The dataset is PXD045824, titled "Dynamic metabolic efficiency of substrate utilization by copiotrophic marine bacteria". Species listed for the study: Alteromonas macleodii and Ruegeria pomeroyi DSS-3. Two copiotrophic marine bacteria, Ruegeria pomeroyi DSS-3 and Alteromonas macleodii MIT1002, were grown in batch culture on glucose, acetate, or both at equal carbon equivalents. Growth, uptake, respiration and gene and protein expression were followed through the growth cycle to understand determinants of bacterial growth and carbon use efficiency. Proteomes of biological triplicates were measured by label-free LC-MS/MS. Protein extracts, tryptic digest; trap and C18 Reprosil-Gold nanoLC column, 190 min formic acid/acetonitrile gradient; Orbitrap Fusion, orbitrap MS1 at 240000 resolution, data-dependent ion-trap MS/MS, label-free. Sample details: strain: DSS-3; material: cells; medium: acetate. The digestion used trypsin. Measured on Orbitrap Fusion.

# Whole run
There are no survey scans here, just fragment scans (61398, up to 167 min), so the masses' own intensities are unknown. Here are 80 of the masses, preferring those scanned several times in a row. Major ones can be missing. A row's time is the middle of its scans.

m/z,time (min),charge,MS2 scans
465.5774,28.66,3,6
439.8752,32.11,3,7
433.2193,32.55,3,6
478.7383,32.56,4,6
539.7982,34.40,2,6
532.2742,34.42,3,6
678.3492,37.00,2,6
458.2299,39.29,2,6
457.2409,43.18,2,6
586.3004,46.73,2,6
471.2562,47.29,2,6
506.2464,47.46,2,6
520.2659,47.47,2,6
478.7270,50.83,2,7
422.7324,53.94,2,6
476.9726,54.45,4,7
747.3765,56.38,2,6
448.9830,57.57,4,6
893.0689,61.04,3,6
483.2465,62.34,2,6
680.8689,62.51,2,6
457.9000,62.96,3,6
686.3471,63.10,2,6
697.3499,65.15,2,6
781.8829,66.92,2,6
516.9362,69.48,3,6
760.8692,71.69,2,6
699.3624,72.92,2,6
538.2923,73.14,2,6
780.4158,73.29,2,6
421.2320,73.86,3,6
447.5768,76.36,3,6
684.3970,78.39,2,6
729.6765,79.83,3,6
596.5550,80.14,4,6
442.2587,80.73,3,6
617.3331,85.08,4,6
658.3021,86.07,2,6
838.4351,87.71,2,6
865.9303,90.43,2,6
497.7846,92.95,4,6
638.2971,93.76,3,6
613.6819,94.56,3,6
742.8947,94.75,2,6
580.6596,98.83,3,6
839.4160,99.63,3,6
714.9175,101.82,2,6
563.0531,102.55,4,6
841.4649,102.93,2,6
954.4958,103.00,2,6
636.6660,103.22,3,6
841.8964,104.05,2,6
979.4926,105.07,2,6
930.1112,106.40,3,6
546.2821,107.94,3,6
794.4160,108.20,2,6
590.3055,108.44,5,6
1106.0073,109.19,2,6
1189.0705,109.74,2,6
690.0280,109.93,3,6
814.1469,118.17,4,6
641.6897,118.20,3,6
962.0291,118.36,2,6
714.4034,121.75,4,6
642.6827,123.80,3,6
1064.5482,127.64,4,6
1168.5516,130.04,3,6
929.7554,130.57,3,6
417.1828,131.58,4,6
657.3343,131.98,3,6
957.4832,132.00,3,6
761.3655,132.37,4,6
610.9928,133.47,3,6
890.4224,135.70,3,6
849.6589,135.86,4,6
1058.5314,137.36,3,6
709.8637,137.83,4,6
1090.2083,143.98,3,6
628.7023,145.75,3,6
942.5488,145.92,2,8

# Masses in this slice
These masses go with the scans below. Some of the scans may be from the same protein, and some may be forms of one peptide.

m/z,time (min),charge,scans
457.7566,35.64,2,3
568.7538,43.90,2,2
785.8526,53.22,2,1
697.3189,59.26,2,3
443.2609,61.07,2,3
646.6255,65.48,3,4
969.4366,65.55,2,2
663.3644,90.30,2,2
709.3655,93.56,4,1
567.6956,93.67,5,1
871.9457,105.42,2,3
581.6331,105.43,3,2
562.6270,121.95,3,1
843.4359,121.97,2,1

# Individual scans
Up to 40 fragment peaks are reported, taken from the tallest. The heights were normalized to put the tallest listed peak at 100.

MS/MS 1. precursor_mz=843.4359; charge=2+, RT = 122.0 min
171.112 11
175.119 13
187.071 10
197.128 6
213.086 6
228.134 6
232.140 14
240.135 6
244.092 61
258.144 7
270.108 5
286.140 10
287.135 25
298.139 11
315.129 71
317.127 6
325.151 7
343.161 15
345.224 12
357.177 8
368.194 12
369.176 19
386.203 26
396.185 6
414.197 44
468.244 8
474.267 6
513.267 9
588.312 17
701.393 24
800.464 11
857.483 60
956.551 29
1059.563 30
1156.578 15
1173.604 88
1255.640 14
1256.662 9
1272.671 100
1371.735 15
Marked peaks: y1 +R (175.12); y2 +G (232.14); y3 +L (345.22); y4 +E (474.27); y5 +N (588.31); y6 +L (701.39); y7 +V (800.46); y8 +G (857.48); y9 +V (956.55); y10 +C (1059.56); y11 +N (1173.60); y12 +V (1272.67); y13 +V (1371.74); b3 +GAD (244.09); b4 +A (315.13); b5 +V (414.20); b6 +V (513.27); y11-NH3 (1156.58); y12-NH3 (1255.64); b5-H2O (396.19); a4 (287.14); a5 (386.20); internal AV (171.11); internal AD (187.07); internal LN (228.13); internal DAV (286.14); internal VNC (317.13); internal LNE (357.18)
Proposed sequence: GADAVVNCVGVLNELGR [0.99]
Protein: NADH ubiquinone oxidoreductase, putative (SPO3772, Q5LLZ2)

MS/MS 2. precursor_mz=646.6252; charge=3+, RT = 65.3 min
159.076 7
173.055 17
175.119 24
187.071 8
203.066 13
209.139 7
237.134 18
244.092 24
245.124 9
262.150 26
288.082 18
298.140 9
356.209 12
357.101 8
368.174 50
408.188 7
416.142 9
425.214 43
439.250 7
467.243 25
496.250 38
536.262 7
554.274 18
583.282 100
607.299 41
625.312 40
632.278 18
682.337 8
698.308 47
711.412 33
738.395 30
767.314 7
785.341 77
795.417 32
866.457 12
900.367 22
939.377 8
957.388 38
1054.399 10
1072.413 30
Marked peaks: y1 +R (175.12); y2 +S (262.15); y3 +Y (425.21); y4 +A (496.25); y5 +S (583.28); y6 +D (698.31); y7 +S (785.34); y8 +D (900.37); y9 +G (957.39); y10 +D (1072.41); b3 +MVH (368.17); b4 +V (467.24); b5 +S (554.27); b6 +A (625.31); b7 +I (738.40); b8 +G (795.42); b9 +A (866.46); y2-NH3 (245.12); y3-NH3 (408.19); y9-H2O (939.38); y10-H2O (1054.40); b5-H2O (536.26); b6-H2O (607.30); a4 (439.25); internal SA (159.08); internal DG (173.06); internal AD (187.07); internal DS (203.07); internal VH-CO (209.14); internal VH (237.13); internal GAD (244.09); internal DGD (288.08)
Proposed sequence: MVHVSAIGADGDSDSAYSR [0.99]
Protein: NADH ubiquinone oxidoreductase, putative (SPO3772, Q5LLZ2)

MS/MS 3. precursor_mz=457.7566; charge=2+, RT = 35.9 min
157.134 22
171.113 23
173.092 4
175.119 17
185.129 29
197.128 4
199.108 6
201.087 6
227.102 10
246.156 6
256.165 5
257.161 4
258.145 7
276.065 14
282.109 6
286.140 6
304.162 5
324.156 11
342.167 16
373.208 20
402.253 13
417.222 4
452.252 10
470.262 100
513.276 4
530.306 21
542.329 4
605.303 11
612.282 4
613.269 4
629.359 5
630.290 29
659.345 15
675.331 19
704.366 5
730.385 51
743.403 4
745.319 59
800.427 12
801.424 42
Marked peaks: y1 +R (175.12); y2 +A (246.16); y5 +QGV (530.31); y6 +E (659.35); y7 +A (730.39); y8 +A (801.42); b2 +IA (185.13); b3 +A (256.17); a2 (157.13)
Proposed sequence: IAAEQGVAR [0.99]
Protein: NADH ubiquinone oxidoreductase, putative (SPO3772, Q5LLZ2)
Further peaks fit a co-eluting peptide: GIDC[Carbamidomethyl]PPEK, 2+, precursor 458.22. Ions: b2 (171.11); b3 (286.14); y3 (373.21); y4 (470.26); y5 (630.29); y6 (745.32)

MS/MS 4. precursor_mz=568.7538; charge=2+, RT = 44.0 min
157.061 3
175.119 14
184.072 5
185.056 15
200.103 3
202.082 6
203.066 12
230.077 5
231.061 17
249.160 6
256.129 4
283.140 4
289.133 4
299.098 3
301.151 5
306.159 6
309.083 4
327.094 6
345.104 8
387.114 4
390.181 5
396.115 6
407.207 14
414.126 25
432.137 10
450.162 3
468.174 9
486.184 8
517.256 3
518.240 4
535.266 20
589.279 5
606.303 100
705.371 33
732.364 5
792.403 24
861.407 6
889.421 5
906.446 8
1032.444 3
Marked peaks: y1 +R (175.12); y2 +M (306.16); y3 +T (407.21); y4 +Q (535.27); y5 +A (606.30); y6 +V (705.37); y7 +S (792.40); y8 +N (906.45); b2 +DD (231.06); b3 +N (345.10); b4 +S (432.14); y2-NH3 (289.13); y3-NH3 (390.18); y4-H2O (517.26); y4-NH3 (518.24); y5-NH3 (589.28); y8-NH3 (889.42); b3-H2O (327.09); b4-H2O (414.13); a2 (203.07); internal NS-H2O (184.07); internal AQ (200.10); internal NS (202.08); internal DN (230.08); internal NSV-H2O (283.14); internal NSV (301.15)
Proposed sequence: DDNSVAQTMR [0.99]
Protein: NADH ubiquinone oxidoreductase, putative (SPO3772, Q5LLZ2)

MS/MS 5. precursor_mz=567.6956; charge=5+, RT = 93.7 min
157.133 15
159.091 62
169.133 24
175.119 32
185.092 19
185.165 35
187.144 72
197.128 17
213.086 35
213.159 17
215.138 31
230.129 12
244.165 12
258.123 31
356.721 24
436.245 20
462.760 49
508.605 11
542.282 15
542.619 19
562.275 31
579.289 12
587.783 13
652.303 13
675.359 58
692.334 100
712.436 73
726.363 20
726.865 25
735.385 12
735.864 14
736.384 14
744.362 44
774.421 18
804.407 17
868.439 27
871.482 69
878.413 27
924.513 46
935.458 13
Marked peaks: y1 +R (175.12); y4 +C[Carbamidomethyl]NL (562.28); y5 +L (675.36); y6 +V (774.42); y7 +P (871.48); y7(2+) (436.25); b8 (935.46); b13(2+) (726.36); b15(2+) +VG (804.41); b16(2+) +Q (868.44); b16(3+) (579.29); b13(2+)+i (726.87)
Proposed sequence: RPNEAMHVKPYGAVGQVEPVLC[Carbamidomethyl]NLR [0.90]
Protein: NADH ubiquinone oxidoreductase, putative (SPO3772, Q5LLZ2)

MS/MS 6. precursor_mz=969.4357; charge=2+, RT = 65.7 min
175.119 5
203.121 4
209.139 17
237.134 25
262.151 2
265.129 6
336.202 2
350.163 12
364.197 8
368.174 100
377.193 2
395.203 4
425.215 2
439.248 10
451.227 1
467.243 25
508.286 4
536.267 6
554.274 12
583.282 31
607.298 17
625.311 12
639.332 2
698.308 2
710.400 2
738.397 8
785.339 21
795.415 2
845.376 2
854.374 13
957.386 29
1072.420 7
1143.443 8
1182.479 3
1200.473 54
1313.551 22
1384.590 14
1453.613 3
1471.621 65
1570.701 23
The same neutral mass as scan 2, in a different charge state and at about the same time. The peaks in common include that scan's y1, y2, y3, y5, y6, y7, y9 and y10.
Marked peaks: y1 +R (175.12); y2 +S (262.15); y3 +Y (425.22); y5 +SA (583.28); y6 +D (698.31); y7 +S (785.34); y9 +GD (957.39); y10 +D (1072.42); y11 +A (1143.44); y12 +G (1200.47); y13 +I (1313.55); y14 +A (1384.59); y15 +S (1471.62); y16 +V (1570.70); y17(2+) +H (854.37); b3 +MVH (368.17); b4 +V (467.24); b5 +S (554.27); b6 +A (625.31); b7 +I (738.40); b8 +G (795.42); y12-H2O (1182.48); y15-H2O (1453.61); y17-H2O(2+) (845.38); b3-H2O (350.16); b5-H2O (536.27); b6-H2O (607.30); a2 (203.12); a4 (439.25); a7 (710.40); internal VH-CO (209.14); internal VH (237.13); internal VHV (336.20); internal HVSA (395.20)
Proposed sequence: MVHVSAIGADGDSDSAYSR [0.99]
Protein: NADH ubiquinone oxidoreductase, putative (SPO3772, Q5LLZ2)

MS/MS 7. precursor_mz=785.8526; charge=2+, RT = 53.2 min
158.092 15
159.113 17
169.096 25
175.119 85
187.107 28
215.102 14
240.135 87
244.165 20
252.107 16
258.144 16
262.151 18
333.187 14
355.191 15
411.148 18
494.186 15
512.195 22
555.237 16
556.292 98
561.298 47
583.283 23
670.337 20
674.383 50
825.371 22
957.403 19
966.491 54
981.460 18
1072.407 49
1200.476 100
Relative to scan 2, this peptide measures about 367.16 Da lighter. The peaks in common include scan 2's y1, y2, y5 and y10. Shifted by that mass: that scan's b5 to 187.11 (b2 here), b6 to 258.14 (b3 here).
Marked peaks: y1 +R (175.12); y2 +S (262.15); y5 +SAY (583.28); y10 (1072.41); y12 +GA (1200.48); b2 +VS (187.11); b3 +A (258.14); y1-NH3 (158.09); b2-H2O (169.10); b3-H2O (240.14); a2 (159.11)
Proposed sequence: VSAIGADGDSDSAYSR [0.99]
Protein: NADH ubiquinone oxidoreductase, putative (SPO3772, Q5LLZ2)

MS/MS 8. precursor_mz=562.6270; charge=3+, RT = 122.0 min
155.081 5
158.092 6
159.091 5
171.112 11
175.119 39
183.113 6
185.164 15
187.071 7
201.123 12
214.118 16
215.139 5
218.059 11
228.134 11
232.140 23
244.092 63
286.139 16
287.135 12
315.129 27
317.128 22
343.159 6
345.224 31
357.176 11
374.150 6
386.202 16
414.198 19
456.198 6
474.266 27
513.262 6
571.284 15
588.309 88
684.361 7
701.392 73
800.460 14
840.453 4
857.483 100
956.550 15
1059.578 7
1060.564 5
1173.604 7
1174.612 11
Same neutral mass as scan 1, in a different charge state and at about the same time. A modification may sit on another residue here, which would move the fragments between the two sites. Shared peaks include scan 1's y2, y3, y4, y5, y6, y7, y8 and y9.
Marked peaks: y1 +R (175.12); y2 +G (232.14); y3 +L (345.22); y4 +E (474.27); y5 +N (588.31); y6 +L (701.39); y7 +V (800.46); y8 +G (857.48); y9 +V (956.55); b2 +AD (187.07); b4 +AV (357.18); y1-NH3 (158.09); y5-NH3 (571.28); y6-NH3 (684.36); y8-NH3 (840.45); internal AV (171.11); internal VN (214.12); internal LN (228.13); internal NE (244.09); internal DAV (286.14); internal C[Carbamidomethyl]VG (317.13); internal VNC[Carbamidomethyl] (374.15); internal NELG (414.20)
Proposed sequence: ADAVVNC[Carbamidomethyl]VGVLNELGR [0.99]
Protein: NADH ubiquinone oxidoreductase, putative (SPO3772, Q5LLZ2)

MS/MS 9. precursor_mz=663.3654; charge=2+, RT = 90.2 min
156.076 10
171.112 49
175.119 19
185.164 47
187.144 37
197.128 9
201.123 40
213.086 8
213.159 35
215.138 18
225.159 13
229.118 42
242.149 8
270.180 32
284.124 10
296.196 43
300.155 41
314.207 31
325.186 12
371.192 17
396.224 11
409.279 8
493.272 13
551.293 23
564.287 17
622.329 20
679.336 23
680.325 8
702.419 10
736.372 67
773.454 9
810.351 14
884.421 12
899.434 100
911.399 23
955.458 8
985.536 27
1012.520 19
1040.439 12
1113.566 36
Marked peaks: y1 +R (175.12); y6 (622.33); y8 +GG (736.37); y9 +Y (899.43); y10 +I (1012.52); y11 +T (1113.57); b2 +LV (213.16); b3 +T (314.21); b3-H2O (296.20); b4-H2O (409.28); a2 (185.16); internal TI-CO (187.14); internal TI-H2O (197.13); internal VT (201.12); internal TI (215.14)
Proposed sequence: LVTIYGGSGFVGR [0.99]
Protein: NADH ubiquinone oxidoreductase, putative (SPO3772, Q5LLZ2)

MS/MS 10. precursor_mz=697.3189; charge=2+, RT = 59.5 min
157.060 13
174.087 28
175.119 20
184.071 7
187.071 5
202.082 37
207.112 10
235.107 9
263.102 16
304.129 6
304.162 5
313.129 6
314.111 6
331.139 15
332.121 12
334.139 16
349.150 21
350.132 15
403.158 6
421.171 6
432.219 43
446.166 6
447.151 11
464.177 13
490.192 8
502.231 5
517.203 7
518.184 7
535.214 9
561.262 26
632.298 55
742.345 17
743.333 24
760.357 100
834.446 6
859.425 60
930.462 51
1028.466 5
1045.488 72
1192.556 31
Marked peaks: y1 +R (175.12); y2 +E (304.16); y4 +GA (432.22); y5 +E (561.26); y6 +A (632.30); y7 +Q (760.36); y8 +V (859.43); y9 +A (930.46); y10 +D (1045.49); y11 +F (1192.56); b2 +NS (202.08); b3 +F (349.15); b4 +D (464.18); b5 +A (535.21); y7-H2O (742.35); y7-NH3 (743.33); y10-NH3 (1028.47); b2-H2O (184.07); b3-H2O (331.14); b3-NH3 (332.12); b4-H2O (446.17); b4-NH3 (447.15); b5-H2O (517.20); b5-NH3 (518.18); a2 (174.09); internal DA (187.07); internal SF-CO (207.11); internal SF (235.11); internal FD (263.10); internal FDA (334.14); internal SFD (350.13); internal SFDA (421.17)
Proposed sequence: NSFDAVQAEGAER [0.99]
Protein: NADH ubiquinone oxidoreductase, putative (SPO3772, Q5LLZ2)

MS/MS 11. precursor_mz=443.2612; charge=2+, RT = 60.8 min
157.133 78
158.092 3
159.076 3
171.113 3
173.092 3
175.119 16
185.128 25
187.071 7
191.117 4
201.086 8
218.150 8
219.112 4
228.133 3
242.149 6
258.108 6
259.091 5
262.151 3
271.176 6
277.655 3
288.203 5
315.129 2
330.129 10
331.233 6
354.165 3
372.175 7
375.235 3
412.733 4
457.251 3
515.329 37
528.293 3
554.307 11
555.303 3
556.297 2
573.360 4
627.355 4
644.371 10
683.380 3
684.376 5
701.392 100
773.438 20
Marked peaks: y1 +R (175.12); y2 +L (288.20); y5 +AGV (515.33); y6 +E (644.37); y7 +G (701.39); b2 +AL (185.13); b3 +G (242.15); y1-NH3 (158.09); y2-NH3 (271.18); y7-H2O (683.38); a2 (157.13); internal GE-CO (159.08); internal LG (171.11); internal EA-CO (173.09); internal GE (187.07); internal EA (201.09); internal AGV (228.13); internal GEA (258.11); internal GEAG (315.13)
Proposed sequence: ALGEAGVLR [0.99]
Protein: NADH ubiquinone oxidoreductase, putative (SPO3772, Q5LLZ2)
Further peaks fit a co-eluting peptide: IAEELIAK, 2+, precursor 443.77. Ions: y2 (218.15); y3 (331.23); b5 (556.30); y5 (573.36); y7 (773.44)

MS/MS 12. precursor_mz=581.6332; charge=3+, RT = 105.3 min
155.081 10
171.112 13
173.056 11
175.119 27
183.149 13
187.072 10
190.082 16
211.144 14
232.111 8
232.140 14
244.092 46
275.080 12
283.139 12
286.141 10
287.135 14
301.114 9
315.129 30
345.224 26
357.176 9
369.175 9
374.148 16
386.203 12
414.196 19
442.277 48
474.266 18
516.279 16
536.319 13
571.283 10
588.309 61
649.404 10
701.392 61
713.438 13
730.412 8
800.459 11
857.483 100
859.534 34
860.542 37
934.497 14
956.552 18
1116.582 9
Compared with scan 1, the neutral mass is about 57.02 Da heavier. The peaks in common include scan 1's y2, y3, y4, y5, y6, y7, y8 and y9. Moved by the same mass: scan 1's y10 to 1116.58.
Marked peaks: y1 +R (175.12); y2 +G (232.14); y3 +L (345.22); y4 +E (474.27); y5 +N (588.31); y6 +L (701.39); y7 +V (800.46); y8 +G (857.48); y9 +V (956.55); y10 +C[Carbamidomethyl] (1116.58); b3 +GAD (244.09); b4 +A (315.13); b5 +V (414.20); y5-NH3 (571.28); a4 (287.14); a5 (386.20); internal AV (171.11); internal AD (187.07); internal NC[Carbamidomethyl] (275.08); internal DAV (286.14); internal LNE (357.18); internal VNC[Carbamidomethyl] (374.15)
Proposed sequence: GADAVVNC[Carbamidomethyl]VGVLNELGR [0.99]
Protein: NADH ubiquinone oxidoreductase, putative (SPO3772, Q5LLZ2)

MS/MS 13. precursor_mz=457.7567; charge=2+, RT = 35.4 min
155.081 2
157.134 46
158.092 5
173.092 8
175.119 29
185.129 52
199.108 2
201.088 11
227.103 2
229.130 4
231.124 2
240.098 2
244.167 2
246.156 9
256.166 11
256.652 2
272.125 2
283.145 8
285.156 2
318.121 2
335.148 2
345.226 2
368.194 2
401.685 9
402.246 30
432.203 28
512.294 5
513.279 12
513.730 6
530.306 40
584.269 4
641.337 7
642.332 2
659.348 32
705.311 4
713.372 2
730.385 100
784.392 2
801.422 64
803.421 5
Same precursor as scan 3. Shared peaks include scan 3's b2, b3, y1, y2, y5, y6, y7 and y8.
Marked peaks: y1 +R (175.12); y2 +A (246.16); y3 +V (345.23); y4 +G (402.25); y5 +Q (530.31); y6 +E (659.35); y7 +A (730.39); y8 +A (801.42); b2 +IA (185.13); b3 +A (256.17); y1-NH3 (158.09); y2-NH3 (229.13); y5-NH3 (513.28); y6-H2O (641.34); y8-NH3 (784.39); a2 (157.13); internal AE-CO (173.09); internal AE (201.09); internal AAE (272.13); internal QGV (285.16)
Proposed sequence: IAAEQGVAR [0.99]
Protein: NADH ubiquinone oxidoreductase, putative (SPO3772, Q5LLZ2)

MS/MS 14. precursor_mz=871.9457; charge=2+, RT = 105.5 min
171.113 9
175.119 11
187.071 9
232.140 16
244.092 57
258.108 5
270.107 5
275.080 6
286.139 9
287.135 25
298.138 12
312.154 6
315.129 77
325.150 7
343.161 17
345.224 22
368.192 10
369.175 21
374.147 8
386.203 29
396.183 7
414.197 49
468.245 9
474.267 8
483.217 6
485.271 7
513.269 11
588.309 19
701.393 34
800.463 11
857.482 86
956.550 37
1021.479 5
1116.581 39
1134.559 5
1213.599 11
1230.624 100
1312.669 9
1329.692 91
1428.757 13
Same neutral mass as scan 12, at another charge and at about the same time. The peaks in common include scan 12's y3, y4, y5, y6, y7, y8, y9 and y10.
Marked peaks: y1 +R (175.12); y2 +G (232.14); y3 +L (345.22); y4 +E (474.27); y5 +N (588.31); y6 +L (701.39); y7 +V (800.46); y8 +G (857.48); y9 +V (956.55); y10 +C[Carbamidomethyl] (1116.58); y11 +N (1230.62); y12 +V (1329.69); y13 +V (1428.76); b3 +GAD (244.09); b4 +A (315.13); b5 +V (414.20); b6 +V (513.27); y11-NH3 (1213.60); y12-NH3 (1312.67); b5-H2O (396.18); a4 (287.14); a5 (386.20); a6 (485.27); internal AV (171.11); internal AD (187.07); internal ADA (258.11); internal NC[Carbamidomethyl] (275.08); internal DAV (286.14); internal VNC[Carbamidomethyl] (374.15)
Proposed sequence: GADAVVNC[Carbamidomethyl]VGVLNELGR [0.99]
Protein: NADH ubiquinone oxidoreductase, putative (SPO3772, Q5LLZ2)

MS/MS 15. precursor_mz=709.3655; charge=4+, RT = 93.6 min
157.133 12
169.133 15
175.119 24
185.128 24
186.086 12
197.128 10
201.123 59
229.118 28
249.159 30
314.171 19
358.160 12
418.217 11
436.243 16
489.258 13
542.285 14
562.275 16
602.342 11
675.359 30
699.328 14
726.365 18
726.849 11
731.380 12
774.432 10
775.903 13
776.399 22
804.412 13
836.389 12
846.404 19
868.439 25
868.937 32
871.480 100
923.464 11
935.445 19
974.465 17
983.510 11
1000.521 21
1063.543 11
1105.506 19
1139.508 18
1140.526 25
Same neutral mass as scan 5, at another charge and at about the same time. Shared peaks include scan 5's b15(2+), b16(2+), y1, y4, y5, y6, y7 and y7(2+).
Marked peaks: y1 +R (175.12); y4 +C[Carbamidomethyl]NL (562.28); y5 +L (675.36); y6 +V (774.43); y7 +P (871.48); y7(2+) (436.24); y8 +E (1000.52); b6 (699.33); b7 +H (836.39); b8 +V (935.45); b9 +K (1063.54); b13(2+) (726.37); b14(2+) +V (775.90); b15(2+) +G (804.41); b16(2+) +Q (868.44); y8-NH3 (983.51); internal PV-CO (169.13); internal GQ (186.09); internal PV (197.13); internal VE-CO (201.12); internal VE (229.12); b14(2+)+i (776.40); b16(2+)+i (868.94)
Proposed sequence: RPNEAMHVKPYGAVGQVEPVLC[Carbamidomethyl]NLR [0.99]
Protein: NADH ubiquinone oxidoreductase, putative (SPO3772, Q5LLZ2)

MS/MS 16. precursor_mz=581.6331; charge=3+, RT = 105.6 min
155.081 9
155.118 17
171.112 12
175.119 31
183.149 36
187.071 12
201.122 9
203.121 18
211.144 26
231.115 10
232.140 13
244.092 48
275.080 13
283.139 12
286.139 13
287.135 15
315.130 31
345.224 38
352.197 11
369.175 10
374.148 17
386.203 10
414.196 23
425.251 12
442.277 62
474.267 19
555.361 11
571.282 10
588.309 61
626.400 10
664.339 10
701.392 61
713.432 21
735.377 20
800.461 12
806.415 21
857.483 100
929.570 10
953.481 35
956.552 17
The same precursor as scan 12 and at about the same time. The peaks in common include that scan's y2, y3, y4, y5, y6, y7, y8 and y9.
Marked peaks: y1 +R (175.12); y2 +G (232.14); y3 +L (345.22); y4 +E (474.27); y5 +N (588.31); y6 +L (701.39); y7 +V (800.46); y8 +G (857.48); y9 +V (956.55); b3 +GAD (244.09); b4 +A (315.13); b5 +V (414.20); y5-NH3 (571.28); a4 (287.14); a5 (386.20); internal AV (171.11); internal AD (187.07); internal NC[Carbamidomethyl] (275.08); internal DAV (286.14); internal VNC[Carbamidomethyl] (374.15)
Proposed sequence: GADAVVNC[Carbamidomethyl]VGVLNELGR [0.99]
Protein: NADH ubiquinone oxidoreductase, putative (SPO3772, Q5LLZ2)
Further peaks fit a co-eluting peptide: TIHWC[Carbamidomethyl]GTGLSAIPGLR, 3+, precursor 580.31. Ions: b3 (352.20); y4 (442.28); y5 (555.36); y6 (626.40); y7 (713.43)

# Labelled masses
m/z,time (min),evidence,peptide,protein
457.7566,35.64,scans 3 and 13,IAAEQGVAR,"NADH ubiquinone oxidoreductase, putative (Q5LLZ2)"
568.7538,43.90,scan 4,DDNSVAQTMR,"NADH ubiquinone oxidoreductase, putative (Q5LLZ2)"
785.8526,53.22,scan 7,VSAIGADGDSDSAYSR,"NADH ubiquinone oxidoreductase, putative (Q5LLZ2)"
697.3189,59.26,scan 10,NSFDAVQAEGAER,"NADH ubiquinone oxidoreductase, putative (Q5LLZ2)"
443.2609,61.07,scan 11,ALGEAGVLR,"NADH ubiquinone oxidoreductase, putative (Q5LLZ2)"
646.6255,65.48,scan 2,MVHVSAIGADGDSDSAYSR,"NADH ubiquinone oxidoreductase, putative (Q5LLZ2)"
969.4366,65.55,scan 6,MVHVSAIGADGDSDSAYSR,"NADH ubiquinone oxidoreductase, putative (Q5LLZ2)"
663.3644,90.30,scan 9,LVTIYGGSGFVGR,"NADH ubiquinone oxidoreductase, putative (Q5LLZ2)"
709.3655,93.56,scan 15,RPNEAMHVKPYGAVGQVEPVLC[Carbamidomethyl]NLR,"NADH ubiquinone oxidoreductase, putative (Q5LLZ2)"
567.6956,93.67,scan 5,RPNEAMHVKPYGAVGQVEPVLC[Carbamidomethyl]NLR,"NADH ubiquinone oxidoreductase, putative (Q5LLZ2)"
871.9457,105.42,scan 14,GADAVVNC[Carbamidomethyl]VGVLNELGR,"NADH ubiquinone oxidoreductase, putative (Q5LLZ2)"
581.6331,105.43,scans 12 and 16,GADAVVNC[Carbamidomethyl]VGVLNELGR,"NADH ubiquinone oxidoreductase, putative (Q5LLZ2)"
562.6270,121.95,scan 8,ADAVVNC[Carbamidomethyl]VGVLNELGR,"NADH ubiquinone oxidoreductase, putative (Q5LLZ2)"
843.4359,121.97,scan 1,GADAVVNCVGVLNELGR,"NADH ubiquinone oxidoreductase, putative (Q5LLZ2)"

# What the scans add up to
- Scans 1, 2, 3, 4, 5, 6, 7, 8, 9, 10, 11, 12, 13, 14, 15 and 16: 10 peptides of NADH ubiquinone oxidoreductase, putative (SPO3772, Q5LLZ2). These scans cover residues 4-16, 35-99, 103-130 and 133-141 of its 327 residues.